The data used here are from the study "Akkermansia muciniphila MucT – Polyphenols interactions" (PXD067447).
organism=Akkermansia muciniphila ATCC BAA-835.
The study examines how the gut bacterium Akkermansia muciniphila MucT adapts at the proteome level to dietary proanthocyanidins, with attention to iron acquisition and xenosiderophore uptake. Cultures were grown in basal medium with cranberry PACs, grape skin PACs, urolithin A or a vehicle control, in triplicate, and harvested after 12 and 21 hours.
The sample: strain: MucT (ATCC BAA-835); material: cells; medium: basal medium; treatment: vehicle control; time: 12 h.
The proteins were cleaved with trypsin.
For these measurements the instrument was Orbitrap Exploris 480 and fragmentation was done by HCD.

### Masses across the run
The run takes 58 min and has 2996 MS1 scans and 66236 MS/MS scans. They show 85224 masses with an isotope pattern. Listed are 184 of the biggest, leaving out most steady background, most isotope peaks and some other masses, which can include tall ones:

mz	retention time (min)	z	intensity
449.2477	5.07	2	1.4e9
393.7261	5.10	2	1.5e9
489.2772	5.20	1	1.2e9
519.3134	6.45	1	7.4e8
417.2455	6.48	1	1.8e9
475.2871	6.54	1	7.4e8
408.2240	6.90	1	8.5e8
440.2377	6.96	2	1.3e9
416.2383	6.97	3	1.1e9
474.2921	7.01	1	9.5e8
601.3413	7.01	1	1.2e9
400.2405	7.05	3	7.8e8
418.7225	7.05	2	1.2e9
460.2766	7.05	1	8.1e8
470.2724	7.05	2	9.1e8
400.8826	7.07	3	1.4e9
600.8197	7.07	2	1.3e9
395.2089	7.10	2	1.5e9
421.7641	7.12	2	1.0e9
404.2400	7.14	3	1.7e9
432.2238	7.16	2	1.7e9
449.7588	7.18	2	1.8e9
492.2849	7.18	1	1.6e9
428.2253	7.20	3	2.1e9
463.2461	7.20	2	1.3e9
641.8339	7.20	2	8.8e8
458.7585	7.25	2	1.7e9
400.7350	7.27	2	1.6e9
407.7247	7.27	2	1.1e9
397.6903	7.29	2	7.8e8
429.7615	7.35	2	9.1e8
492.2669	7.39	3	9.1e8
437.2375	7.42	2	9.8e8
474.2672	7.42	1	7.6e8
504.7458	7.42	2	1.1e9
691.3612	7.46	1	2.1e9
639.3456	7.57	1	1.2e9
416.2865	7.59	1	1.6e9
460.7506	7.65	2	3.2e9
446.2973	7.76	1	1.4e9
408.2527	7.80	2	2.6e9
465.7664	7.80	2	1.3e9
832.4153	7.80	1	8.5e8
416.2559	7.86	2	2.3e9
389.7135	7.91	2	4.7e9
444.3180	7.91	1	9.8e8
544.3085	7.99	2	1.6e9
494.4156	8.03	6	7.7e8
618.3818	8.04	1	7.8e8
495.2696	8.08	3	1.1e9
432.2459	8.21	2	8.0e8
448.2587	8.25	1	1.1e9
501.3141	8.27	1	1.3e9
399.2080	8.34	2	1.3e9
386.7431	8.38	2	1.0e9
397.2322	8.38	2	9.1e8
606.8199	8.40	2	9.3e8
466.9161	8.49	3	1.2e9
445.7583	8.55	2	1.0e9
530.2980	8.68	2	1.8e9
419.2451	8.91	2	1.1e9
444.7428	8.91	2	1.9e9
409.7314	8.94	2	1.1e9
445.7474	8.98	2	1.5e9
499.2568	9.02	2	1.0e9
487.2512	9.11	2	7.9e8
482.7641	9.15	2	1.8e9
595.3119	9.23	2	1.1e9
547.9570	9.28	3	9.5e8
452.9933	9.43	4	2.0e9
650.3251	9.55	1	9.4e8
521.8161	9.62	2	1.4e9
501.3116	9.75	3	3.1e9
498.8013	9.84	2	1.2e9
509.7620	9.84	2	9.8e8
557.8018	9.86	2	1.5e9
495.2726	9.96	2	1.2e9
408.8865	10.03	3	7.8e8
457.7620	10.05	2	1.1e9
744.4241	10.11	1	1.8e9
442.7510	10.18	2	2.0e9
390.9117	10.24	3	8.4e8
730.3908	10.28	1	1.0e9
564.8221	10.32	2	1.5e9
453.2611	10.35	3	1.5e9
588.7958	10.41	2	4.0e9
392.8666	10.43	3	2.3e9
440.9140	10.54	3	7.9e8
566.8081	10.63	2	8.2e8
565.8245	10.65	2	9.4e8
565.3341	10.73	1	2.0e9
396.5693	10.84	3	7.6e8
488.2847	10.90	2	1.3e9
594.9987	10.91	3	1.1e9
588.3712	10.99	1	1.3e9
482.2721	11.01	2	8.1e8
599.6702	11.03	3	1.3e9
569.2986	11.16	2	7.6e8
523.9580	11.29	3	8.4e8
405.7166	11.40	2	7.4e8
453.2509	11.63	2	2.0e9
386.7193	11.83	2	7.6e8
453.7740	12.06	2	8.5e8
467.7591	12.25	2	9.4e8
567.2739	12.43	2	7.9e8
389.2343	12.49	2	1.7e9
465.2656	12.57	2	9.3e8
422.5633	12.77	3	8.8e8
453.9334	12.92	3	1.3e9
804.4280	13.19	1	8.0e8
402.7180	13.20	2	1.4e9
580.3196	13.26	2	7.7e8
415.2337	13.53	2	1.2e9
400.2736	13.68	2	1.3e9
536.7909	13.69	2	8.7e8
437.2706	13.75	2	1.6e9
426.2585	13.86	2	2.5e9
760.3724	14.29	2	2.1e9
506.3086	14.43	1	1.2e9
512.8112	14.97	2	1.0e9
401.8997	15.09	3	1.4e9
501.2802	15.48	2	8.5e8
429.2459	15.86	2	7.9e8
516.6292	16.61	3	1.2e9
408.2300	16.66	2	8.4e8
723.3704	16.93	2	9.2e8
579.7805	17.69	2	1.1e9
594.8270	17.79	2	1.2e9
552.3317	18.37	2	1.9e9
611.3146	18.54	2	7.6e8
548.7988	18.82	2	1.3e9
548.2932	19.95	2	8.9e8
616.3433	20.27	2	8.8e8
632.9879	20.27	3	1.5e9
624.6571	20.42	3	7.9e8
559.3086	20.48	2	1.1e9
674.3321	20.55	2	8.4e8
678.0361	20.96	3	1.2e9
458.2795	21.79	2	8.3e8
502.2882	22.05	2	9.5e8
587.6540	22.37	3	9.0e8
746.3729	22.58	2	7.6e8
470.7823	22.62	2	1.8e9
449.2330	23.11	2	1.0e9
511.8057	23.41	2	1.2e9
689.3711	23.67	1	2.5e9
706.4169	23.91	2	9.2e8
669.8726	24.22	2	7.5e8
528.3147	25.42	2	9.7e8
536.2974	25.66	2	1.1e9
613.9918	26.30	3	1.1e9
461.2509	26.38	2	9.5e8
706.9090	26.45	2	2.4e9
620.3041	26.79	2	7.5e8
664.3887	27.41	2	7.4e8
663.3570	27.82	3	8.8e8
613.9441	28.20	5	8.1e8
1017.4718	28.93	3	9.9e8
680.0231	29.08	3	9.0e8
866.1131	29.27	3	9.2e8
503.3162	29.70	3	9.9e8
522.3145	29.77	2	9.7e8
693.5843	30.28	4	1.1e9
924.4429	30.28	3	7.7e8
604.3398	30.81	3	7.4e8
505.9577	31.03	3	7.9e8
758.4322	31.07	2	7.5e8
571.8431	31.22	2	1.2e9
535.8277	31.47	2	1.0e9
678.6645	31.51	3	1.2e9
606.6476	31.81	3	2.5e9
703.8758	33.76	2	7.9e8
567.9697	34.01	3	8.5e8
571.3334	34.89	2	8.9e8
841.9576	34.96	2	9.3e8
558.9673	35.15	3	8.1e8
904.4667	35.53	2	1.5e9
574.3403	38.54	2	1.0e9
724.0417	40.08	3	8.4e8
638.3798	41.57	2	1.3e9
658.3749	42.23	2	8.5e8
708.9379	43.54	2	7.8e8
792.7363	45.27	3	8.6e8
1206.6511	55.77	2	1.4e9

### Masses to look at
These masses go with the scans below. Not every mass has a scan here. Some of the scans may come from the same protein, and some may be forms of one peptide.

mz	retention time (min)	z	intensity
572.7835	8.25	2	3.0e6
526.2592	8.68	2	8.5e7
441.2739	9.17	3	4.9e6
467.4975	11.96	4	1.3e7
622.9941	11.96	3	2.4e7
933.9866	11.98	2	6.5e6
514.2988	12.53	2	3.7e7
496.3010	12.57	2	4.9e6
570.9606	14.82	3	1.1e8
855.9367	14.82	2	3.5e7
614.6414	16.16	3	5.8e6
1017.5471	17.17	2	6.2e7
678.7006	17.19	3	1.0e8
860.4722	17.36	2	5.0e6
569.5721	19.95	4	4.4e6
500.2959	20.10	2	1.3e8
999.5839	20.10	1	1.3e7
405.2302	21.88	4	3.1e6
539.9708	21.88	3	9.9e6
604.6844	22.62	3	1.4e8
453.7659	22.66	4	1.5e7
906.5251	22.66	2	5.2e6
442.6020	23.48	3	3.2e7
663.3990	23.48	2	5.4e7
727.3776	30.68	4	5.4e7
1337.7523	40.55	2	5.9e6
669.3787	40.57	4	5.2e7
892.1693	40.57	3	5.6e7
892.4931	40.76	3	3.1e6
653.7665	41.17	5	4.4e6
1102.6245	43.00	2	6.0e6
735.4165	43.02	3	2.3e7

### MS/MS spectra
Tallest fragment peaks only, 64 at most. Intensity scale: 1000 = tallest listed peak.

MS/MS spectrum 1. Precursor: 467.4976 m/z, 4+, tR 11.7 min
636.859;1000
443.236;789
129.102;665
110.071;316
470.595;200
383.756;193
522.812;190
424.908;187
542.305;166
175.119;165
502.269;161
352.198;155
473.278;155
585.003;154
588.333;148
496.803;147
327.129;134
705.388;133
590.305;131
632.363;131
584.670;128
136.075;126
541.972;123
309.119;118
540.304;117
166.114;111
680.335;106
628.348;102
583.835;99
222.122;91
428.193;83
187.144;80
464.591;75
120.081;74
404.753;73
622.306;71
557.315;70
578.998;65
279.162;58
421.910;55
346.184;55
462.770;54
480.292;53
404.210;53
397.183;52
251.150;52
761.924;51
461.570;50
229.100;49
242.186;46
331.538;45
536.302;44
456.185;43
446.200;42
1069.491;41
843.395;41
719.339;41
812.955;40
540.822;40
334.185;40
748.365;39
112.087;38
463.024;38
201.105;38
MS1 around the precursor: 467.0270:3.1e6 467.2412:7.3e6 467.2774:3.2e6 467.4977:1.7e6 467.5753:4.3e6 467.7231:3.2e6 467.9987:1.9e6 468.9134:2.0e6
Annotated peaks: 175.119: y1 +R, 166.114: y2^2+ +R, 383.756: y6^2+, 496.803: y8^2+ +PE, 331.538: y8^3+, 583.835: y10^2+ +SS, 632.363: y11^2+ +P, 421.910: y11^3+, 761.924: y14^2+ +TGT, 327.129: b3-H2O, 112.087: imm. R-NH3
Match: TDQTGTPSSPEPPKLRR
Posterior probability: 90%
Also possible: nothing close
From: Uncharacterized protein (Amuc_0126, B2ULS6)

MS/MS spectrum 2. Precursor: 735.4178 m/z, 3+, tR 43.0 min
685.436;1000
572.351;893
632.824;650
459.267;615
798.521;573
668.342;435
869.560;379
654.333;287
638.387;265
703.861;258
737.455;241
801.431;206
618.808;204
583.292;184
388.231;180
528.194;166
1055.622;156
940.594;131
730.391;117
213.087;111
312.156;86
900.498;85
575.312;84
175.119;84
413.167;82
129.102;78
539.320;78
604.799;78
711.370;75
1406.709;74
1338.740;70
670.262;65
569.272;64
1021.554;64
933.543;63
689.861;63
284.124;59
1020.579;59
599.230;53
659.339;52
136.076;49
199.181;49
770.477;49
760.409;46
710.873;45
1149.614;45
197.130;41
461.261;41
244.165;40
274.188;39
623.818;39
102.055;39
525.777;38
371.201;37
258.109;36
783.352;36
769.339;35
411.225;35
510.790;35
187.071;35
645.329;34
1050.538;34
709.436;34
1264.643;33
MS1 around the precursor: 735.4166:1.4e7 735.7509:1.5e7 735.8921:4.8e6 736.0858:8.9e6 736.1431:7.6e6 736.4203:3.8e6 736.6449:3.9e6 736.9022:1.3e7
Annotated peaks: 175.119: y1 +R, 274.188: y2 +V, 388.231: y3 +N, 459.267: y4 +A, 572.351: y5 +L, 685.436: y6 +L, 798.521: y7 +L, 869.560: y8 +A, 940.594: y9 +A, 1055.622: y10 +D, 197.130: b2 +VP, 312.156: b3 +D, 411.225: b4 +V, 539.320: b5 +K, 638.387: b6 +V, 737.455: b7 +V, 1020.579: b10 +PDA, 510.790: b10^2+, 1149.614: b11 +E, 575.312: b11^2+, 1264.643: b12 +D, 632.824: b12^2+, 668.342: b13^2+ +A, 1406.709: b14 +A, 703.861: b14^2+, 760.409: b15^2+ +L, 371.201: y3-NH3, 623.818: b12-H2O^2+, 659.339: b13-H2O^2+, 900.498: b18-NH3^2+, 187.071: int(DA), 213.087: int(PD), 258.109: int(DAA), 284.124: int(PDA), 413.167: int(PDAE), 528.194: int(PDAED), 599.230: int(PDAEDA), 102.055: imm. E
Match: VPDVKVVPDAEDAALLLANVR
Posterior probability: 99%
Also possible: nothing close
From: Uncharacterized protein (Amuc_0126, B2ULS6)
Probably mixed in: LRMLTDAVTSDASQIYELYGIDIKPK (4+), giving 244.165: y2, 730.391: b6, 770.477: y7, 801.431: b7, 933.543: y8

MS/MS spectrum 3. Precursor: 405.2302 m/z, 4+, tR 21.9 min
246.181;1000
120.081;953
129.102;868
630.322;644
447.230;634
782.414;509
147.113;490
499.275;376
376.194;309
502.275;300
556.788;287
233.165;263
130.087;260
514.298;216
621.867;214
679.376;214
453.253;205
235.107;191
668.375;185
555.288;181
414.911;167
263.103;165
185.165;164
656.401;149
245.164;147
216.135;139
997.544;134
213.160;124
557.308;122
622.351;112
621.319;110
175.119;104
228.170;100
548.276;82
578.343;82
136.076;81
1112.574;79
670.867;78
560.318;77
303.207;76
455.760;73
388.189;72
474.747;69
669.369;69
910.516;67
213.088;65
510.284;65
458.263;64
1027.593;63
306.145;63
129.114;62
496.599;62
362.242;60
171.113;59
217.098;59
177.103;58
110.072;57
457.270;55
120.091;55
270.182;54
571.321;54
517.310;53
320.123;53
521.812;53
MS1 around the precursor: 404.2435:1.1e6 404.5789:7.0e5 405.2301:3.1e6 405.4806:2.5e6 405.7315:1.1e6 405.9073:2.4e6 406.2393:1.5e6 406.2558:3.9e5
Annotated peaks: 147.113: y1 +K, 246.181: y2 +V, 458.263: y4 +PD, 457.270: y8^2+, 1027.593: y9 +N, 514.298: y9^2+, 578.343: y10^2+ +K, 621.867: y11^2+ +S, 414.911: y11^3+, 679.376: y12^2+ +D, 453.253: y12^3+, 502.275: y13^3+ +F, 129.102: y1-H2O, 130.087: y1-NH3, 228.170: y2-H2O, 670.867: y12-NH3^2+, 233.165: a2, 213.088: int(PD), 216.135: int(SK), 235.107: int(FD-CO), 263.103: int(FD), 120.081: imm. F, 129.114: imm. R
Match: LFDSKNLSRVPDVK
Posterior probability: 99%
Also possible: nothing close
From: Uncharacterized protein (Amuc_0126, B2ULS6)
Probably mixed in: IKVLDSLANSR (3+), giving 175.119: y1, 376.194: y3, 447.230: y4, 560.318: y5, 656.401: b6

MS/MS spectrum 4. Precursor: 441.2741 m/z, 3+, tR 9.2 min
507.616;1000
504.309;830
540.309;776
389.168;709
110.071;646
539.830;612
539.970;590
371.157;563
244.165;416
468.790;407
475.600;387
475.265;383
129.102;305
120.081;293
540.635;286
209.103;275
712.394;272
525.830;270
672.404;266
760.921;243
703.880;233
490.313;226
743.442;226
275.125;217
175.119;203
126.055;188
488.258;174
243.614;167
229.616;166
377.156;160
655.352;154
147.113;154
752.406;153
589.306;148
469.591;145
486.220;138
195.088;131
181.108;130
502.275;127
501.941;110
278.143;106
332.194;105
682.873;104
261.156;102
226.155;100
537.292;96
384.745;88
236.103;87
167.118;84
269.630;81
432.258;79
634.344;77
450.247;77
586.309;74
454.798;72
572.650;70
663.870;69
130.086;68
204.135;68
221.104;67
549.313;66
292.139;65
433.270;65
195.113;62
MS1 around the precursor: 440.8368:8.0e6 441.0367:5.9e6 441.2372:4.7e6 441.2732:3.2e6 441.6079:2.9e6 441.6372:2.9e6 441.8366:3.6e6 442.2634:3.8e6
Annotated peaks: 147.113: y1 +K, 244.165: y2 +P, 384.745: b7^2+, 433.270: b8^2+ +P, 468.790: b9^2+ +A, 504.309: b10^2+ +A, 539.830: b11^2+ +A, 129.102: y1-H2O, 130.086: y1-NH3, 226.155: y2-H2O
Match: RRLVTAAPAAAPK
Posterior probability: 99%
Also possible: nothing close
From: Uncharacterized protein (Amuc_0126, B2ULS6)

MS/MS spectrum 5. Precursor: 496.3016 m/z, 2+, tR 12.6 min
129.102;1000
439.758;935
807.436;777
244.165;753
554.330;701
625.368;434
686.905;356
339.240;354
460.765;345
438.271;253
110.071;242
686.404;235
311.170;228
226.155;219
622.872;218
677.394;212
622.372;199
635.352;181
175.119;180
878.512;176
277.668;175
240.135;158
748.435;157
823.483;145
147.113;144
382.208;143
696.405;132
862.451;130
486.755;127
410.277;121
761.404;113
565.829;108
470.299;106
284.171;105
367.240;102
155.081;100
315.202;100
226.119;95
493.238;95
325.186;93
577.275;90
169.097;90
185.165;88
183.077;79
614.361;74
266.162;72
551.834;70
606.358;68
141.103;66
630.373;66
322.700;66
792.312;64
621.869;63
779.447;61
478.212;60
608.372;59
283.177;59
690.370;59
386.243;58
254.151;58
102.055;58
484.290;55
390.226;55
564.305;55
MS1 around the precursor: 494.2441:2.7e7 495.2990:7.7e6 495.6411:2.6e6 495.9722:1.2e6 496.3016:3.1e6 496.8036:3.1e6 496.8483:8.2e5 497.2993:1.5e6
Annotated peaks: 147.113: y1 +K, 244.165: y2 +P, 315.202: y3 +A, 386.243: y4 +A, 554.330: y6 +PA, 277.668: y6^2+, 625.368: y7 +A, 696.405: y8 +A, 779.447: y9 +T(-h2o), 390.226: y9^2+, 878.512: y10 +V, 439.758: y10^2+, 438.271: b5, 606.358: b7 +PA, 677.394: b8 +A, 748.435: b9 +A, 129.102: y1-H2O, 226.155: y2-H2O, 185.165: a2, 410.277: a5, 226.119: int(T(-h2o)AA), 240.135: int(AAP), 254.151: int(VT(-h2o)A), 311.170: int(AAPA), 325.186: int(VT(-h2o)AA)
Match: LVT(-h2o)AAPAAAPK
Posterior probability: 90%
Also possible: nothing close
From: Uncharacterized protein (Amuc_0126, B2ULS6)

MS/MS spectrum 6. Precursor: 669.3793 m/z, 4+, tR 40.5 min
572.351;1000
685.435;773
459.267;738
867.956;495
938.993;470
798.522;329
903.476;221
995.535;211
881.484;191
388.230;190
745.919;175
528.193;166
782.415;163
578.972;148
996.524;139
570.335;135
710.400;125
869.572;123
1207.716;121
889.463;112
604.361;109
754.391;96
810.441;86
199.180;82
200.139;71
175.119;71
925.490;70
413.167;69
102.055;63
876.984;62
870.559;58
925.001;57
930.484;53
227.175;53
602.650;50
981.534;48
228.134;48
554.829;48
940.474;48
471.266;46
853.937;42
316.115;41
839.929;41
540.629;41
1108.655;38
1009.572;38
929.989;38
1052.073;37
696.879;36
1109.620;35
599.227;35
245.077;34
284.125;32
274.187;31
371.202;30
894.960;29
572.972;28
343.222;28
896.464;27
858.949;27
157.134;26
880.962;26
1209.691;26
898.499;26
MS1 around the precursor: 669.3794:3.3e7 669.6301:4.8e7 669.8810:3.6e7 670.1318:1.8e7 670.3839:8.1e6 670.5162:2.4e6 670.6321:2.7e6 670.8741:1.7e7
Compared with scan 2, this peptide measures about 470.26 Da heavier. Shared peaks include that scan's y1, y2, y3, y4, y5, y6 and y7. Shifted by that mass: that scan's b3 to 782.415 (b7 here), b4 to 881.484 (b8 here), b5 to 1009.572 (b9 here), b6 to 1108.655 (b10 here), b7 to 1207.716 (b11 here).
Annotated peaks: 175.119: y1 +R, 274.187: y2 +V, 388.230: y3 +N, 459.267: y4 +A, 572.351: y5 +L, 685.435: y6 +L, 343.222: y6^2+, 798.522: y7 +L, 228.134: b2 +NL, 471.266: b4 +SR, 570.335: b5 +V, 782.415: b7 +PD, 881.484: b8 +V, 1009.572: b9 +K, 1108.655: b10 +V, 554.829: b10^2+, 1207.716: b11 +V, 604.361: b11^2+, 710.400: b13^2+ +PD, 745.919: b14^2+ +A, 810.441: b15^2+ +E, 540.629: b15^3+, 867.956: b16^2+ +D, 578.972: b16^3+, 903.476: b17^2+ +A, 602.650: b17^3+, 938.993: b18^2+ +A, 995.535: b19^2+ +L, 1052.073: b20^2+ +L, 371.202: y3-NH3, 858.949: b16-H2O^2+, 894.960: b17-NH3^2+, 929.989: b18-H2O^2+, 930.484: b18-NH3^2+, 200.139: a2, 199.180: int(LL-CO), 227.175: int(LL), 245.077: int(ED), 284.125: int(PDA), 316.115: int(DAE), 413.167: int(PDAE), 528.193: int(PDAED), 599.227: int(PDAEDA), 102.055: imm. E
Match: NLSRVPDVKVVPDAEDAALLLANVR
Posterior probability: 99%
Also possible: nothing close
From: Uncharacterized protein (Amuc_0126, B2ULS6)

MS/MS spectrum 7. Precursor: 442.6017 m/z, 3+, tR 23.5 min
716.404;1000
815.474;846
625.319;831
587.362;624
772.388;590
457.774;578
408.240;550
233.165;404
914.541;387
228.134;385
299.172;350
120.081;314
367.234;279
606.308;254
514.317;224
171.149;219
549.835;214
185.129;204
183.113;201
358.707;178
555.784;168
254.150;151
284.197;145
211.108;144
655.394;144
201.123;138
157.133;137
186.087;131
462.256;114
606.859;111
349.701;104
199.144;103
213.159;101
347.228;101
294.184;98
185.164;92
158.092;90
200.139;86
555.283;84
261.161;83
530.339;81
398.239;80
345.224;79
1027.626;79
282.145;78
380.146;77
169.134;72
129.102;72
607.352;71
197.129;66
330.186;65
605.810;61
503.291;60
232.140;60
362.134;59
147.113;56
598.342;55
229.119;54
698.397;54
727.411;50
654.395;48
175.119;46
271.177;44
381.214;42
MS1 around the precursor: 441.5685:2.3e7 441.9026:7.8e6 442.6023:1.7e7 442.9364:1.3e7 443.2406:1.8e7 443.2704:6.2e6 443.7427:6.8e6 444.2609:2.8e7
Annotated peaks: 175.119: y1 +R, 232.140: y2 +G, 345.224: y3 +L, 530.339: y5 +GK, 587.362: y6 +G, 294.184: y6^2+, 716.404: y7 +E, 358.707: y7^2+, 815.474: y8 +V, 408.240: y8^2+, 914.541: y9 +V, 457.774: y9^2+, 1027.626: y10 +L, 514.317: y10^2+, 549.835: y11^2+ +A, 606.859: y12^2+ +N, 228.134: b2 +LN, 299.172: b3 +A, 158.092: y1-NH3, 698.397: y7-H2O, 349.701: y7-H2O^2+, 598.342: y12-NH3^2+, 211.108: b2-NH3, 282.145: b3-NH3, 200.139: a2, 271.177: a3, 157.133: int(AL-CO), 171.149: int(VV-CO), 185.129: int(AL), 185.164: int(LV-CO), 186.087: int(NA), 199.144: int(VV), 201.123: int(VE-CO), 213.159: int(LV), 229.119: int(VE), 284.197: int(ALV), 398.239: int(NALV)
Match: LNALVVEGGKLGR
Posterior probability: 99%
Also possible: nothing close
From: Uncharacterized protein (Amuc_0126, B2ULS6)

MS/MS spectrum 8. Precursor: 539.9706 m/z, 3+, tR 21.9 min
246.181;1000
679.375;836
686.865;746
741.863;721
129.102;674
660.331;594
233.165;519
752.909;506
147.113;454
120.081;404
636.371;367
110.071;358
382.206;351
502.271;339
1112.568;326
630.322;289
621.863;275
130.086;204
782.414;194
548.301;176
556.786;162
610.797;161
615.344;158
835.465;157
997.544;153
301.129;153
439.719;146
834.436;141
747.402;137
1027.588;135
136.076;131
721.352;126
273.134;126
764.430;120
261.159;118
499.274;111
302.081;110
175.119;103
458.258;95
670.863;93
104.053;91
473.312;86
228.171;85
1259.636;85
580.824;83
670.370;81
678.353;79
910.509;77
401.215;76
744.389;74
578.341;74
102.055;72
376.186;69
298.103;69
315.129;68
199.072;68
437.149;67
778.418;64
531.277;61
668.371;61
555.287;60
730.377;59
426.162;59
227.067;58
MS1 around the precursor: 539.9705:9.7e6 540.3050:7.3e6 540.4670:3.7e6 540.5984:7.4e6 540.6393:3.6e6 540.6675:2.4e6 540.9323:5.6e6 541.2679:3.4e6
The same neutral mass as scan 3, in a different charge state and at about the same time. Shared peaks include scan 3's y1, y2, y4, y9, y10^2+, y11^2+, y12^2+ and y13^3+.
Annotated peaks: 147.113: y1 +K, 246.181: y2 +V, 458.258: y4 +PD, 1027.588: y9, 578.341: y10^2+ +K, 621.863: y11^2+ +S, 679.375: y12^2+ +D, 752.909: y13^2+ +F, 502.271: y13^3+, 261.159: b2 +LF, 376.186: b3 +D, 580.824: b10^2+, 686.865: b12^2+ +PD, 129.102: y1-H2O, 130.086: y1-NH3, 228.171: y2-H2O, 670.370: y12-H2O^2+, 670.863: y12-NH3^2+, 744.389: y13-NH3^2+, 678.353: b12-NH3^2+, 233.165: a2, 120.081: imm. F
Match: LFDSKNLSRVPDVK
Posterior probability: 99%
Also possible: nothing close
From: Uncharacterized protein (Amuc_0126, B2ULS6)

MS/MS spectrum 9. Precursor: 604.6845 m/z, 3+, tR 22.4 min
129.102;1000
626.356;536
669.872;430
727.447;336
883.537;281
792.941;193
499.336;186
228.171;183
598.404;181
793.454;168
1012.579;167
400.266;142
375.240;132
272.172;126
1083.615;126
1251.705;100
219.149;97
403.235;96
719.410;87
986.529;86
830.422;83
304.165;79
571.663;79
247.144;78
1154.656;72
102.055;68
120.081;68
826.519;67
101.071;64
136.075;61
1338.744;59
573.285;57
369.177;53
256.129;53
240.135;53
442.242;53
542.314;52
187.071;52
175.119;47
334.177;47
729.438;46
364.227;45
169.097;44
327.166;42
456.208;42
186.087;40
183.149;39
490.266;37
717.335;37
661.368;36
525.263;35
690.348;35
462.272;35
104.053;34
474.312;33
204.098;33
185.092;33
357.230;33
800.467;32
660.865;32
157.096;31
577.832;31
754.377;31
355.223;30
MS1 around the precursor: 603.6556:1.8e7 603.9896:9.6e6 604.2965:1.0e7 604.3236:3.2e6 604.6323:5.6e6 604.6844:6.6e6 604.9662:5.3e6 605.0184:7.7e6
Annotated peaks: 175.119: y1 +R, 272.172: y2 +P, 400.266: y3 +K, 499.336: y4 +V, 598.404: y5 +V, 727.447: y6 +E, 364.227: y6^2+, 826.519: y7 +V, 883.537: y8 +G, 1012.579: y9 +E, 1083.615: y10 +A, 542.314: y10^2+, 1154.656: y11 +A, 577.832: y11^2+, 1251.705: y12 +P, 626.356: y12^2+, 1338.744: y13 +S, 669.872: y13^2+, 719.410: y14^2+ +V, 792.941: y15^2+ +F, 571.663: y16^3+ +K, 228.171: b2 +VK, 375.240: b3 +F, 474.312: b4 +V, 800.467: b8, 986.529: b10 +EG, 355.223: y6-H2O^2+, 660.865: y13-H2O^2+, 357.230: b3-H2O, 129.102: int(GV-CO), 157.096: int(GV), 169.097: int(PA), 185.092: int(SP), 187.071: int(EG), 219.149: int(FV-CO), 240.135: int(PAA), 247.144: int(FV), 256.129: int(SPA), 327.166: int(SPAA), 334.177: int(FVS), 369.177: int(PAAE), 462.272: int(KFVS), 102.055: imm. E, 120.081: imm. F, 661.368: y13-H2O^2+ 13C
Match: VKFVSPAAEGVEVVKPR
Posterior probability: 99%
Also possible: nothing close
From: Uncharacterized protein (Amuc_0126, B2ULS6)
Probably mixed in: RGDLMSGLKYQEQTQG (3+), giving 204.098: y2, 442.242: b4, 573.285: b5, 717.335: b7, 830.422: b8

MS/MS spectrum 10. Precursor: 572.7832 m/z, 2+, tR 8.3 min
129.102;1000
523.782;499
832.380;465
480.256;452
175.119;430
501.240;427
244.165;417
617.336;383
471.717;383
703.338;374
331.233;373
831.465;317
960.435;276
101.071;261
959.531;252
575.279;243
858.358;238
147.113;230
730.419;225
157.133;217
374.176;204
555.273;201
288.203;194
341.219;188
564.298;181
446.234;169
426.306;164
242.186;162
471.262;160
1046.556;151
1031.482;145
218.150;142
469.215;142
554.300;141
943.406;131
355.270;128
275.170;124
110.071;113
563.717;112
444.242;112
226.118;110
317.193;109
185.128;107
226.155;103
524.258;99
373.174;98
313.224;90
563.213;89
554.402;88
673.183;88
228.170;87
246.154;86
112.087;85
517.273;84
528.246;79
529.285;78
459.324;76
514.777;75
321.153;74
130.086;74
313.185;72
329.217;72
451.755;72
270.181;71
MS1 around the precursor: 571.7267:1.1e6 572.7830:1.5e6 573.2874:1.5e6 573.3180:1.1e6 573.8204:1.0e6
Annotated peaks: 175.119: y1 +R, 246.154: y2 +A, 317.193: y3 +A, 446.234: y4 +E, 575.279: y5 +E, 703.338: y6 +Q, 832.380: y7 +E, 960.435: y8 +Q, 1031.482: y9 +A, 185.128: b2 +LA, 313.185: b3 +Q, 943.406: y8-NH3, 471.717: y8-H2O^2+, 157.133: a2, 101.071: imm. Q, 112.087: imm. R-NH3
Match: LAQEQEEAAR
Posterior probability: 99%
Also possible: nothing close
From: Uncharacterized protein (Amuc_0126, B2ULS6)

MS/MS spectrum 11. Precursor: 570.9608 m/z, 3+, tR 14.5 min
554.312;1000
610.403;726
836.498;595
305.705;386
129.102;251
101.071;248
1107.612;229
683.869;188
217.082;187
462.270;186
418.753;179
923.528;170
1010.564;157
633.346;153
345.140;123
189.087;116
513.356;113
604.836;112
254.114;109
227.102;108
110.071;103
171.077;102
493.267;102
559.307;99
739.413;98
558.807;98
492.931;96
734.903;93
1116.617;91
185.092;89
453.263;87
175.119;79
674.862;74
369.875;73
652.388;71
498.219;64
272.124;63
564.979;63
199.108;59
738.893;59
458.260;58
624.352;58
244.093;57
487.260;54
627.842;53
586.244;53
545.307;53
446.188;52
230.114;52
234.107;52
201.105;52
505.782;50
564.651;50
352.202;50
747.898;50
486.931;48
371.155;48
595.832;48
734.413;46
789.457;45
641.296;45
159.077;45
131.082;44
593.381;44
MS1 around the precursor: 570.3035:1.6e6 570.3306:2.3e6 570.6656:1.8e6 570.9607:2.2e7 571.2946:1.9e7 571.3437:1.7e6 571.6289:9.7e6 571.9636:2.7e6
Against scan 1, the neutral mass is about 156.10 Da lighter. Recurring here: scan 1's y1. Shifted by that mass, divided by the ion's charge: scan 1's y6^2+ to 305.705 (y5^2+ here), y8^2+ to 418.753 (y7^2+ here), y10^2+ to 505.782 (y9^2+ here), y11^2+ to 554.312 (y10^2+ here), y14^2+ to 683.869 (y13^2+ here).
Annotated peaks: 175.119: y1 +R, 610.403: y5, 305.705: y5^2+, 836.498: y7 +PE, 418.753: y7^2+, 923.528: y8 +S, 462.270: y8^2+, 1010.564: y9 +S, 505.782: y9^2+, 1107.612: y10 +P, 554.312: y10^2+, 604.836: y11^2+ +T, 633.346: y12^2+ +G, 683.869: y13^2+ +T, 747.898: y14^2+ +Q, 217.082: b2 +TD, 345.140: b3 +Q, 446.188: b4 +T, 593.381: y5-NH3, 453.263: y8-H2O^2+, 545.307: y10-H2O^2+, 595.832: y11-H2O^2+, 674.862: y13-H2O^2+, 738.893: y14-H2O^2+, 586.244: b6-H2O, 189.087: a2, 131.082: int(TG-CO), 159.077: int(TG), 185.092: int(PS), 199.108: int(TP), 227.102: int(PE), 230.114: int(QT), 244.093: int(DQ), 254.114: int(PSS-H2O), 272.124: int(PSS), 498.219: int(PSSPE), 101.071: imm. Q
Match: TDQTGTPSSPEPPKLR
Posterior probability: 99%
Also possible: nothing close
From: Uncharacterized protein (Amuc_0126, B2ULS6)

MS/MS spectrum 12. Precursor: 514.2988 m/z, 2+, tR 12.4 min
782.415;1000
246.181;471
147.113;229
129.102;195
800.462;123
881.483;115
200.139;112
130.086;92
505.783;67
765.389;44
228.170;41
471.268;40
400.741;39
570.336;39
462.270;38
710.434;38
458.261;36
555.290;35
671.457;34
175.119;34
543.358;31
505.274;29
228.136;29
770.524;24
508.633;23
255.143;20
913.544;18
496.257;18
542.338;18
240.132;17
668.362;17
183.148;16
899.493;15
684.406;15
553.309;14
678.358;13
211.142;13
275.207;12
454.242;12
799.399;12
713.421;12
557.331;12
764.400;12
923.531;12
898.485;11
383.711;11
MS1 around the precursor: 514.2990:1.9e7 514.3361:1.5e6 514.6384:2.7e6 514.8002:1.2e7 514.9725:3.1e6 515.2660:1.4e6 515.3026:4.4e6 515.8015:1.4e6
Against scan 8, this peptide measures about 590.31 Da lighter. The peaks in common include scan 8's y1, y2 and y4.
Annotated peaks: 147.113: y1 +K, 246.181: y2 +V, 458.261: y4 +PD, 557.331: y5 +V, 800.462: y7 +SR, 913.544: y8 +L, 228.136: b2 +NL, 471.268: b4 +SR, 570.336: b5 +V, 782.415: b7 +PD, 881.483: b8 +V, 129.102: y1-H2O, 130.086: y1-NH3, 228.170: y2-H2O, 454.242: b4-NH3, 553.309: b5-NH3, 764.400: b7-H2O, 765.389: b7-NH3, 200.139: a2, 542.338: a5, 505.783: precursor-NH3^2+
Match: NLSRVPDVK
Posterior probability: 99%
Also possible: nothing close
From: Uncharacterized protein (Amuc_0126, B2ULS6)

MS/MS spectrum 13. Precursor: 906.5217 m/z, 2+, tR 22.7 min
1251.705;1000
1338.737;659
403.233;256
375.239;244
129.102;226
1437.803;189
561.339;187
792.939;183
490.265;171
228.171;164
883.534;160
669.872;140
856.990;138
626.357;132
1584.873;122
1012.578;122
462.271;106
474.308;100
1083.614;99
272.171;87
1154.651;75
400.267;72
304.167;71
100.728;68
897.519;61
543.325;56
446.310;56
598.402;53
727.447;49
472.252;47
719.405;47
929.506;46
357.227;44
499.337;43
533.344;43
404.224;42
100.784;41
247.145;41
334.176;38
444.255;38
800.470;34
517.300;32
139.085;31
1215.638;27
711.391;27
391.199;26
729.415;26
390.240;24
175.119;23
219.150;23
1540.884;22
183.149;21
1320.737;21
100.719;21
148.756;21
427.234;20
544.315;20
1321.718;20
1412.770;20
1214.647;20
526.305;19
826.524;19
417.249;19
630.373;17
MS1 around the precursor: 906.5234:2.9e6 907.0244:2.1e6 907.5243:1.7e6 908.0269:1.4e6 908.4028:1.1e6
Same neutral mass as scan 9, in a different charge state and at about the same time. The peaks in common include that scan's y10, y11, y12, y12^2+, y13, y13^2+, y14^2+ and y15^2+.
Annotated peaks: 175.119: y1 +R, 272.171: y2 +P, 400.267: y3 +K, 499.337: y4 +V, 598.402: y5 +V, 727.447: y6 +E, 883.534: y8 +GV, 1012.578: y9 +E, 1083.614: y10 +A, 1154.651: y11 +A, 1251.705: y12 +P, 626.357: y12^2+, 1338.737: y13 +S, 669.872: y13^2+, 1437.803: y14 +V, 719.405: y14^2+, 1584.873: y15 +F, 792.939: y15^2+, 856.990: y16^2+ +K, 228.171: b2 +VK, 375.239: b3 +F, 474.308: b4 +V, 561.339: b5 +S, 800.470: b8 +PAA, 929.506: b9 +E, 1214.647: b12 +GVE, 1412.770: b14 +VV, 1540.884: b15 +K, 1320.737: y13-H2O, 1321.718: y13-NH3, 357.227: b3-H2O, 543.325: b5-H2O, 544.315: b5-NH3, 446.310: a4, 533.344: a5, 897.519: precursor-H2O^2+, 219.150: int(FV-CO), 247.145: int(FV), 334.176: int(FVS), 462.271: int(KFVS)
Match: VKFVSPAAEGVEVVKPR
Posterior probability: 99%
Also possible: nothing close
From: Uncharacterized protein (Amuc_0126, B2ULS6)

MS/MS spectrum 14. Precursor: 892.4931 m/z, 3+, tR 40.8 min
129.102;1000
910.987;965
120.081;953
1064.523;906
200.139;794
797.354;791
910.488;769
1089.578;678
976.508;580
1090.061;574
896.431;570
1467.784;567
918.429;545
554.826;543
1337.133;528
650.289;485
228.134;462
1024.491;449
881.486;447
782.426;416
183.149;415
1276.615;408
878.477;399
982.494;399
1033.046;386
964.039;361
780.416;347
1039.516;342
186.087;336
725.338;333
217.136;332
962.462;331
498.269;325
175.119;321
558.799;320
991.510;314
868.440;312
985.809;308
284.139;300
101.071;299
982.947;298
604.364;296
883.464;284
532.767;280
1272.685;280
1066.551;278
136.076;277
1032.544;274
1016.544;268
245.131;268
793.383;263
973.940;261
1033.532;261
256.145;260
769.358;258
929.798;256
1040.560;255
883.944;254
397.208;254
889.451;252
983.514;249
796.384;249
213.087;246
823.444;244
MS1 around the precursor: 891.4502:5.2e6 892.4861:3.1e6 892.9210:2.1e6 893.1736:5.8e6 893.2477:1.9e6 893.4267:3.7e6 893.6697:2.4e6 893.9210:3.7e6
Annotated peaks: 175.119: y1 +R, 1467.784: y14, 228.134: b2 +NL, 782.426: b7, 881.486: b8 +V, 554.826: b10^2+ +KV, 604.364: b11^2+ +V, 200.139: a2
Match: NLSRVPDVKVVPDAEDAALLLANVR selected as M+1
Posterior probability: 25%
Also possible: NLGNVLLMPGLINAHTHVPM(ox)TFLR selected as M+1 (prob. 5%); something unlisted (prob. 70%)
From: Uncharacterized protein (Amuc_0126, B2ULS6), if the peptide is right

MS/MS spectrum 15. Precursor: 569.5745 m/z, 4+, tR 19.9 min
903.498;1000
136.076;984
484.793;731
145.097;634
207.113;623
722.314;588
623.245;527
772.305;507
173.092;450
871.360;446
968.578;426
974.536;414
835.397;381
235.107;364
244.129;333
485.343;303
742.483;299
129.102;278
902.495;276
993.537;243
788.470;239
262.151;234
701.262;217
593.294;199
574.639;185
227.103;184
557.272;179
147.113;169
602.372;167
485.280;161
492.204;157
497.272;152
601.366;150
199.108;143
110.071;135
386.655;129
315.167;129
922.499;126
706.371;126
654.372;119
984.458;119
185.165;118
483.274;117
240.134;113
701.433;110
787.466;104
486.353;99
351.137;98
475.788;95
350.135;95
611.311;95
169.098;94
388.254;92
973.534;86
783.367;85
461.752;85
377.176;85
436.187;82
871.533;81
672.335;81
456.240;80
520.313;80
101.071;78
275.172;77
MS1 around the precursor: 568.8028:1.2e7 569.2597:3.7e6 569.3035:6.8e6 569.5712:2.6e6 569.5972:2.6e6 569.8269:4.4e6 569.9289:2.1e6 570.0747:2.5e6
Annotated peaks: 147.113: y1 +K, 485.343: y4 +PKL, 742.483: y7 +SAV, 871.533: y8 +E, 968.578: y9 +P, 484.793: y9^2+, 520.313: y10^2+ +A, 654.372: y20^3+, 173.092: b2 +TA, 244.129: b3 +A, 315.167: b4 +A, 129.102: y1-H2O, 475.788: y9-H2O^2+, 145.097: a2, 240.134: int(AAP)
Match: TAAAPAAAEKSPVAAPESAVPKLK
Posterior probability: 90%
Also possible: nothing close
From: Uncharacterized protein (Amuc_0126, B2ULS6)
Probably mixed in: HGSMSGSGAVIVMDDSR (3+), giving 262.151: y2, 377.176: y3, 492.204: y4, 623.245: y5, 701.262: b8, 722.314: y6, 772.305: b9, 835.397: y7, 984.458: b11

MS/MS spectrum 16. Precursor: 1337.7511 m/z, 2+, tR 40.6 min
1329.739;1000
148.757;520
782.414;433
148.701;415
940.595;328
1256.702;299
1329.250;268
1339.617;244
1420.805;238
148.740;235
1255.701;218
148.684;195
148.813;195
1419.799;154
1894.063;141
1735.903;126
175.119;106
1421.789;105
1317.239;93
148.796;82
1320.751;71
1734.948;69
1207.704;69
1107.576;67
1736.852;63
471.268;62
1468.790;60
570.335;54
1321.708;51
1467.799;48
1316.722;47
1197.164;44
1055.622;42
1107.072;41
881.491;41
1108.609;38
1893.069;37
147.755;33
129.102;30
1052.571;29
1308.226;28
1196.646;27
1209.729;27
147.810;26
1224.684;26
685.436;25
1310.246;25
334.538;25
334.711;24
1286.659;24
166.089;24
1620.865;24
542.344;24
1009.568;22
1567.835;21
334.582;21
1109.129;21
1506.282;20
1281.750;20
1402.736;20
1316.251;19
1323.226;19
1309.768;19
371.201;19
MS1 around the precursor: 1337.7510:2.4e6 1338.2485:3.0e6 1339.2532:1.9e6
The same neutral mass as scan 6, at another charge and at about the same time. The peaks in common include scan 6's b4, b5, b7, b8, b9, b11, y1 and y6.
Annotated peaks: 175.119: y1 +R, 685.436: y6, 940.595: y9 +AAL, 1055.622: y10 +D, 1255.701: y12 +AE, 1467.799: y14 +PD, 1893.069: y18, 471.268: b4, 570.335: b5 +V, 782.414: b7 +PD, 881.491: b8 +V, 1009.568: b9 +K, 1207.704: b11 +VV, 1419.799: b13 +PD, 1108.609: b21^2+, 371.201: y3-NH3, 542.344: a5, 1329.250: precursor-NH3^2+, 1256.702: y12 13C, 1420.805: b13 13C, 1468.790: y14 13C
Match: NLSRVPDVKVVPDAEDAALLLANVR
Posterior probability: 99%
Also possible: nothing close
From: Uncharacterized protein (Amuc_0126, B2ULS6)

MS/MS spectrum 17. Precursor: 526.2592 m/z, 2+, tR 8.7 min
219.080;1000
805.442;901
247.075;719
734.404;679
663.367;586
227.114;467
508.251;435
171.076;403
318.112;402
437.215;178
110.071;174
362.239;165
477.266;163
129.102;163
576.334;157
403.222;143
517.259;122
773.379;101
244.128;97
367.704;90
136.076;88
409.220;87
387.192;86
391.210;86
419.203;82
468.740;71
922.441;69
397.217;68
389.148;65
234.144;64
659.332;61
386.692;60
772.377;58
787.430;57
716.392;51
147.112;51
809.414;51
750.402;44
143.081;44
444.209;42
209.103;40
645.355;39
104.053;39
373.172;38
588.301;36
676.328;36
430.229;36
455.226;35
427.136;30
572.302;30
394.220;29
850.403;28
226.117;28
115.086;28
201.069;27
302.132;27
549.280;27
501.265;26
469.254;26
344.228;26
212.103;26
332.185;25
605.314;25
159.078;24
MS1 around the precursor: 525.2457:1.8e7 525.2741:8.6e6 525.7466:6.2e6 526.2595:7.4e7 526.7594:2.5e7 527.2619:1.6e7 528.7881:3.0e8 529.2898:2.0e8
Annotated peaks: 147.112: y1 +K, 234.144: y2 +S, 362.239: y3 +K, 477.266: y4 +D, 576.334: y5 +V, 663.367: y6 +S, 332.185: y6^2+, 734.404: y7 +A, 367.704: y7^2+, 805.442: y8 +A, 403.222: y8^2+, 468.740: y9^2+ +M, 247.075: b2 +DM, 318.112: b3 +A, 389.148: b4 +A, 129.102: y1-H2O, 344.228: y3-H2O, 645.355: y6-H2O, 716.392: y7-H2O, 787.430: y8-H2O, 394.220: y8-H2O^2+, 219.080: a2, 115.086: int(AA-CO), 143.081: int(AA), 159.078: int(AS), 244.128: int(DK), 302.132: int(SVD), 373.172: int(ASVD), 430.229: int(SVDK), 104.053: imm. M
Match: DMAASVDKSK
Posterior probability: 99%
Also possible: nothing close
From: Uncharacterized protein (Amuc_0126, B2ULS6)

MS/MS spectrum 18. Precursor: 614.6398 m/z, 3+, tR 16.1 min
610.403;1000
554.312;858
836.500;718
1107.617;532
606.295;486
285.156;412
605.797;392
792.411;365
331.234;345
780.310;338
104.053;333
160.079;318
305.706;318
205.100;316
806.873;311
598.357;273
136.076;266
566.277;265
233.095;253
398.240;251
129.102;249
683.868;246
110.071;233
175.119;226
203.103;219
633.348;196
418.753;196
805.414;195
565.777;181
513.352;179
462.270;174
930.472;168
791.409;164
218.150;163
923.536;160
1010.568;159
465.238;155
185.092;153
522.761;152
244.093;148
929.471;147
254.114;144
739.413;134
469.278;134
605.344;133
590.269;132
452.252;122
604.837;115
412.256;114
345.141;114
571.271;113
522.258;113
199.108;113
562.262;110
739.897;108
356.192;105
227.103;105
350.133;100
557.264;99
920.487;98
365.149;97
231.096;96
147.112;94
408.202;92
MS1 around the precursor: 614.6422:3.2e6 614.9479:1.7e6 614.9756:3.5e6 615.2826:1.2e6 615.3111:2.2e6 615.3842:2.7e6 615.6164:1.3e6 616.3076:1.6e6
Against scan 11, the neutral mass is about 131.04 Da heavier. Recurring here: that scan's y8, y8^2+, y9, y10, y10^2+, y11^2+, y12^2+ and y13^2+.
Annotated peaks: 175.119: y1 +R, 513.352: y4 +PKL, 610.403: y5 +P, 305.706: y5^2+, 836.500: y7 +PE, 418.753: y7^2+, 923.536: y8 +S, 462.270: y8^2+, 1010.568: y9 +S, 1107.617: y10 +P, 554.312: y10^2+, 604.837: y11^2+ +T, 633.348: y12^2+ +G, 683.868: y13^2+ +T, 805.414: y15^2+ +DQ, 233.095: b2 +MT, 205.100: a2, 185.092: int(PS), 199.108: int(TP), 227.103: int(PE), 244.093: int(DQ), 345.141: int(TDQ), 452.252: int(EPPK), 104.053: imm. M, 605.344: y11^2+ 13C
Match: MTDQTGTPSSPEPPKLR
Posterior probability: 99%
Also possible: nothing close
From: Uncharacterized protein (Amuc_0126, B2ULS6)

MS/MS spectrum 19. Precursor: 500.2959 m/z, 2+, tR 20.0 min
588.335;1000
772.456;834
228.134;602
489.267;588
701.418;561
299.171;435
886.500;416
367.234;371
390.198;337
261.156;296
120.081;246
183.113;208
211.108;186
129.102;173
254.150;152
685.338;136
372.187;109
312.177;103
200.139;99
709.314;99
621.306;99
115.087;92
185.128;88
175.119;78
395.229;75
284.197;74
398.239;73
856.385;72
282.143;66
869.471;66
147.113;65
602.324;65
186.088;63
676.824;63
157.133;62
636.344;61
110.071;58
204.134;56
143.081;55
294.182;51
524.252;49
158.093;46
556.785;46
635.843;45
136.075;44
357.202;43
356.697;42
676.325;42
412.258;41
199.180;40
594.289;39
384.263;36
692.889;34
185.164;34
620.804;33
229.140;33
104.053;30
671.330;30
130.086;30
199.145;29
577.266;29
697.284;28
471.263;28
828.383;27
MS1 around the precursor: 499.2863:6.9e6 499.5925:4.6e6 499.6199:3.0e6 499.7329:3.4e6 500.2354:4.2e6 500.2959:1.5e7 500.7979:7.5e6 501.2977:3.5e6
Against scan 7, the neutral mass is about 326.21 Da lighter. Shared peaks include that scan's b2 and b3. Moved by the same mass: scan 7's y5 to 204.134 (y2 here), y6 to 261.156 (y3 here), y7 to 390.198 (y4 here), y8 to 489.267 (y5 here), y9 to 588.335 (y6 here).
Annotated peaks: 147.113: y1 +K, 204.134: y2 +G, 261.156: y3 +G, 390.198: y4 +E, 489.267: y5 +V, 588.335: y6 +V, 701.418: y7 +L, 772.456: y8 +A, 886.500: y9 +N, 228.134: b2 +LN, 299.171: b3 +A, 412.258: b4 +L, 129.102: y1-H2O, 130.086: y1-NH3, 372.187: y4-H2O, 869.471: y9-NH3, 211.108: b2-NH3, 282.143: b3-NH3, 395.229: b4-NH3, 200.139: a2, 384.263: a4, 157.133: int(AL-CO), 158.093: int(NA-CO), 185.128: int(AL), 186.088: int(NA), 199.145: int(VV), 284.197: int(ALV), 398.239: int(NALV)
Match: LNALVVEGGK
Posterior probability: 99%
Also possible: nothing close
From: Uncharacterized protein (Amuc_0126, B2ULS6)

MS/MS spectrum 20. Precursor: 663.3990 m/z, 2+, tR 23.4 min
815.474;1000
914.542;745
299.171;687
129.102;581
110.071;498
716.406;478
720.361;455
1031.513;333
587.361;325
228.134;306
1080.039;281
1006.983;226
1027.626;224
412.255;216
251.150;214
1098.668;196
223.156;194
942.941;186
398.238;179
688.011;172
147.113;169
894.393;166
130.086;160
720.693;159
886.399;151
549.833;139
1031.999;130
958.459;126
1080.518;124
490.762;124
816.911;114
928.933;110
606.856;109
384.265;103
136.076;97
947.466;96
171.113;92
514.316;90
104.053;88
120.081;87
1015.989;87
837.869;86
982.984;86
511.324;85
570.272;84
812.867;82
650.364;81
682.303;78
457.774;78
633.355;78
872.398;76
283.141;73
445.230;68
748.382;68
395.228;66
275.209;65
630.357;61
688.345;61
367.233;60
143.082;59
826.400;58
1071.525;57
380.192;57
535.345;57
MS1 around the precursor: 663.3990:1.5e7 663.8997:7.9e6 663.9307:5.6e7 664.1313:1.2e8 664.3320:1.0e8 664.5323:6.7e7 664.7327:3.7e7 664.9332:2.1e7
The same neutral mass as scan 7, in a different charge state and at about the same time. The peaks in common include scan 7's y7, y8, y9, y9^2+, y10, y10^2+, y11^2+ and y12^2+.
Annotated peaks: 587.361: y6, 716.406: y7 +E, 815.474: y8 +V, 914.542: y9 +V, 457.774: y9^2+, 1027.626: y10 +L, 514.316: y10^2+, 1098.668: y11 +A, 549.833: y11^2+, 606.856: y12^2+ +N, 228.134: b2 +LN, 299.171: b3 +A, 412.255: b4 +L, 511.324: b5 +V, 395.228: b4-NH3, 171.113: int(LG), 398.238: int(NALV)
Match: LNALVVEGGKLGR
Posterior probability: 99%
Also possible: nothing close
From: Uncharacterized protein (Amuc_0126, B2ULS6)

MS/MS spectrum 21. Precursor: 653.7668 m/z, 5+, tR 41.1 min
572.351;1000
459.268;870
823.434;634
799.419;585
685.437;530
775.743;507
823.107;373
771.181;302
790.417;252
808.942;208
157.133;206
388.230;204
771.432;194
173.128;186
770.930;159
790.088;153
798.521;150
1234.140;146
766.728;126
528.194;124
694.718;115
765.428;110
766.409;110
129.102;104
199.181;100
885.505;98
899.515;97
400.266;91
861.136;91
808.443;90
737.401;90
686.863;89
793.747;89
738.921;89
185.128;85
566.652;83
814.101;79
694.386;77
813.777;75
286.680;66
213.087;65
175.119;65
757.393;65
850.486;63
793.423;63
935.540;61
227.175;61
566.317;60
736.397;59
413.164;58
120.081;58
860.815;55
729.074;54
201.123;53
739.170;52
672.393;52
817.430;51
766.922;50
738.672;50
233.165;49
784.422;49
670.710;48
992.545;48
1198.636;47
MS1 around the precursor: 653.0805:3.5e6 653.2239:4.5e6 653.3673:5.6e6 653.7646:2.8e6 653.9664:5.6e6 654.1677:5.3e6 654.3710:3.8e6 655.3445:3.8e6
Against scan 6, this peptide measures about 590.31 Da heavier. Recurring here: scan 6's y1, y3, y4, y5, y6 and y7. Moved by the same mass, divided by the ion's charge: that scan's b11^2+ to 899.515 (b16^2+ here), b15^3+ to 737.401 (b20^3+ here), b16^3+ to 775.743 (b21^3+ here), b17^2+ to 1198.636 (b22^2+ here), b17^3+ to 799.419 (b22^3+ here).
Annotated peaks: 175.119: y1 +R, 388.230: y3 +NV, 459.268: y4 +A, 572.351: y5 +L, 286.680: y5^2+, 685.437: y6 +L, 798.521: y7 +L, 686.863: b12^2+, 736.397: b13^2+ +V, 899.515: b16^2+ +KVV, 670.710: b18^3+ +PD, 694.386: b19^3+ +A, 737.401: b20^3+ +E, 775.743: b21^3+ +D, 1198.636: b22^2+ +A, 799.419: b22^3+, 1234.140: b23^2+ +A, 823.107: b23^3+, 233.165: a2, 157.133: int(AL-CO), 173.128: int(LS-CO), 185.128: int(AL), 199.181: int(LL-CO), 201.123: int(LS), 213.087: int(PD), 227.175: int(LL), 413.164: int(PDAE), 528.194: int(PDAED), 120.081: imm. F, 694.718: b19^3+ 13C, 823.434: b23^3+ 13C
Match: LFDSKNLSRVPDVKVVPDAEDAALLLANVR
Posterior probability: 90%
Also possible: nothing close
From: Uncharacterized protein (Amuc_0126, B2ULS6)

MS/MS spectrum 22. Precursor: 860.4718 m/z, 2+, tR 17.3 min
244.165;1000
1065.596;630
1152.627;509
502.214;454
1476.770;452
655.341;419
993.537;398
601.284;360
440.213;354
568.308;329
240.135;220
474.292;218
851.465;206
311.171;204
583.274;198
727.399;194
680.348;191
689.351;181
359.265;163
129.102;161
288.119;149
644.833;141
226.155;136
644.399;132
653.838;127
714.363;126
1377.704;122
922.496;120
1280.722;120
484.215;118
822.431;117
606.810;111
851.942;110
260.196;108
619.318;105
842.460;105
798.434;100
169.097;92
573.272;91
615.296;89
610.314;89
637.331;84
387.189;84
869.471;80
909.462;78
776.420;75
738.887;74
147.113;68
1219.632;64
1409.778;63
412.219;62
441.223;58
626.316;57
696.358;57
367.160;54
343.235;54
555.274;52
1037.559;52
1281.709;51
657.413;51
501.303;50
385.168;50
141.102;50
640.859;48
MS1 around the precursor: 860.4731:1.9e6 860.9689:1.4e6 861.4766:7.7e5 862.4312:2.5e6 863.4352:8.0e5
Annotated peaks: 147.113: y1 +K, 244.165: y2 +P, 343.235: y3 +V, 501.303: y5 +SA, 727.399: y7 +PE, 798.434: y8 +A, 869.471: y9 +A, 1065.596: y11 +PV, 1152.627: y12 +S, 1280.722: y13 +K, 640.859: y13^2+, 1409.778: y14 +E, 776.420: y16^2+ +AA, 169.097: b2 +PA, 240.135: b3 +A, 311.171: b4 +A, 440.213: b5 +E, 568.308: b6 +K, 655.341: b7 +S, 851.465: b9 +PV, 922.496: b10 +A, 993.537: b11 +A, 1219.632: b13 +PE, 610.314: b13^2+, 653.838: b14^2+ +S, 1377.704: b15 +A, 689.351: b15^2+, 1476.770: b16 +V, 738.887: b16^2+, 129.102: y1-H2O, 226.155: y2-H2O, 637.331: b7-H2O, 644.833: b14-H2O^2+, 680.348: b15-H2O^2+, 141.102: a2, 412.219: a5, 288.119: int(ESA), 387.189: int(ESAV)
Match: PAAAEKSPVAAPESAVPK
Posterior probability: 99%
Also possible: nothing close
From: Uncharacterized protein (Amuc_0126, B2ULS6)

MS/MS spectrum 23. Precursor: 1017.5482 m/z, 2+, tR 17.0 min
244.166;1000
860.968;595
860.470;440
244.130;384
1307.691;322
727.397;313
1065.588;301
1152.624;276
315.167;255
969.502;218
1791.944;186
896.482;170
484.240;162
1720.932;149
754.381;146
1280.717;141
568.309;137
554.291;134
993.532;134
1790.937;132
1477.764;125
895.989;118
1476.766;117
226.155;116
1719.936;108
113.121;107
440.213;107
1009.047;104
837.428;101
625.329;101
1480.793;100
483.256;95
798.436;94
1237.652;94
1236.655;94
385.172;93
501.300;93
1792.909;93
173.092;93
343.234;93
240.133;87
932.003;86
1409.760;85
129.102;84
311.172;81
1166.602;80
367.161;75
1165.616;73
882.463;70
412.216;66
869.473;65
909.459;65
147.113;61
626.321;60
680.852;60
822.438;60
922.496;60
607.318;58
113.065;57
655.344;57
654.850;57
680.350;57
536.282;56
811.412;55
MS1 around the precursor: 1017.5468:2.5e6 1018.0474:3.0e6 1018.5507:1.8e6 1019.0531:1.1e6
Against scan 15, this peptide measures about 241.19 Da lighter. The peaks in common include that scan's b2, b3, b4 and y1. Moved by the same mass: that scan's y7 to 501.300 (y5 here), y9 to 727.397 (y7 here).
Annotated peaks: 147.113: y1 +K, 244.166: y2 +P, 343.234: y3 +V, 501.300: y5 +SA, 727.397: y7 +PE, 798.436: y8 +A, 869.473: y9 +A, 1065.588: y11 +PV, 1152.624: y12 +S, 1280.717: y13 +K, 1409.760: y14 +E, 1480.793: y15 +A, 1719.936: y18 +PAA, 860.470: y18^2+, 895.989: y19^2+ +A, 173.092: b2 +TA, 244.130: b3 +A, 315.167: b4 +A, 412.216: b5 +P, 483.256: b6 +A, 554.291: b7 +A, 625.329: b8 +A, 754.381: b9 +E, 882.463: b10 +K, 969.502: b11 +S, 1165.616: b13 +PV, 1236.655: b14 +A, 1307.691: b15 +A, 1790.937: b20, 129.102: y1-H2O, 226.155: y2-H2O, 568.309: y12-NH3^2+, 922.496: y20-H2O^2+, 536.282: b7-H2O, 607.318: b8-H2O, 837.428: b19-H2O^2+, 1009.047: precursor-NH3^2+, 240.133: int(AAP), 311.172: int(AAAP), 385.172: int(APES), 440.213: int(PAAAE), 484.240: int(PESAV), 860.968: y18^2+ 13C, 1237.652: b14 13C, 1720.932: y18 13C, 1791.944: b20 13C
Match: TAAAPAAAEKSPVAAPESAVPK
Posterior probability: 99%
Also possible: nothing close
From: Uncharacterized protein (Amuc_0126, B2ULS6)

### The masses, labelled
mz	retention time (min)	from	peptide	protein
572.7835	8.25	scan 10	LAQEQEEAAR	Uncharacterized protein (B2ULS6)
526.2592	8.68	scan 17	DMAASVDKSK	Uncharacterized protein (B2ULS6)
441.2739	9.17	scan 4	RRLVTAAPAAAPK	Uncharacterized protein (B2ULS6)
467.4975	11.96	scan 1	TDQTGTPSSPEPPKLRR	Uncharacterized protein (B2ULS6)
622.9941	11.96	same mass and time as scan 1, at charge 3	TDQTGTPSSPEPPKLRR	Uncharacterized protein (B2ULS6)
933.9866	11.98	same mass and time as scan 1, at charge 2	TDQTGTPSSPEPPKLRR	Uncharacterized protein (B2ULS6)
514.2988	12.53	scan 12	NLSRVPDVK	Uncharacterized protein (B2ULS6)
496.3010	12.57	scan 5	LVT(-h2o)AAPAAAPK	Uncharacterized protein (B2ULS6)
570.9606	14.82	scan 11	TDQTGTPSSPEPPKLR	Uncharacterized protein (B2ULS6)
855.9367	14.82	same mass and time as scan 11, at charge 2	TDQTGTPSSPEPPKLR	Uncharacterized protein (B2ULS6)
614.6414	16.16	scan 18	MTDQTGTPSSPEPPKLR	Uncharacterized protein (B2ULS6)
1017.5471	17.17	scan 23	TAAAPAAAEKSPVAAPESAVPK	Uncharacterized protein (B2ULS6)
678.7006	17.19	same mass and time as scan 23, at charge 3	TAAAPAAAEKSPVAAPESAVPK	Uncharacterized protein (B2ULS6)
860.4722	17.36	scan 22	PAAAEKSPVAAPESAVPK	Uncharacterized protein (B2ULS6)
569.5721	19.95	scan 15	TAAAPAAAEKSPVAAPESAVPKLK	Uncharacterized protein (B2ULS6)
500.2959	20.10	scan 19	LNALVVEGGK	Uncharacterized protein (B2ULS6)
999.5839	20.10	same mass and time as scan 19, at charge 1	LNALVVEGGK	Uncharacterized protein (B2ULS6)
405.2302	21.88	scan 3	LFDSKNLSRVPDVK	Uncharacterized protein (B2ULS6)
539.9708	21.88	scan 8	LFDSKNLSRVPDVK	Uncharacterized protein (B2ULS6)
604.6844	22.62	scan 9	VKFVSPAAEGVEVVKPR	Uncharacterized protein (B2ULS6)
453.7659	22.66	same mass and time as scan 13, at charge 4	VKFVSPAAEGVEVVKPR	Uncharacterized protein (B2ULS6)
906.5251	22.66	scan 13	VKFVSPAAEGVEVVKPR	Uncharacterized protein (B2ULS6)
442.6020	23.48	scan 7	LNALVVEGGKLGR	Uncharacterized protein (B2ULS6)
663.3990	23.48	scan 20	LNALVVEGGKLGR	Uncharacterized protein (B2ULS6)
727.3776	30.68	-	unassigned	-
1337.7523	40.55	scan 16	NLSRVPDVKVVPDAEDAALLLANVR	Uncharacterized protein (B2ULS6)
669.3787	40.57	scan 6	NLSRVPDVKVVPDAEDAALLLANVR	Uncharacterized protein (B2ULS6)
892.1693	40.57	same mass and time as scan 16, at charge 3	NLSRVPDVKVVPDAEDAALLLANVR	Uncharacterized protein (B2ULS6)
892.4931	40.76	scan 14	NLSRVPDVKVVPDAEDAALLLANVR selected as M+1 (only a guess)	Uncharacterized protein (B2ULS6), if the peptide is right
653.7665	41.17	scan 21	LFDSKNLSRVPDVKVVPDAEDAALLLANVR	Uncharacterized protein (B2ULS6)
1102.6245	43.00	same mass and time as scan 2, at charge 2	VPDVKVVPDAEDAALLLANVR	Uncharacterized protein (B2ULS6)
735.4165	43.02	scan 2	VPDVKVVPDAEDAALLLANVR	Uncharacterized protein (B2ULS6)

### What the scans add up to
- Scans 1, 2, 3, 4, 5, 6, 7, 8, 9, 10, 11, 12, 13, 15, 16, 17, 18, 19, 20, 21, 22 and 23: 18 peptides of Uncharacterized protein (Amuc_0126, B2ULS6). These scans cover residues 1-47, 57-66, 219-242, 295-304, 345-357 and 360-389 of its 769 residues. Scan 14 may belong here too.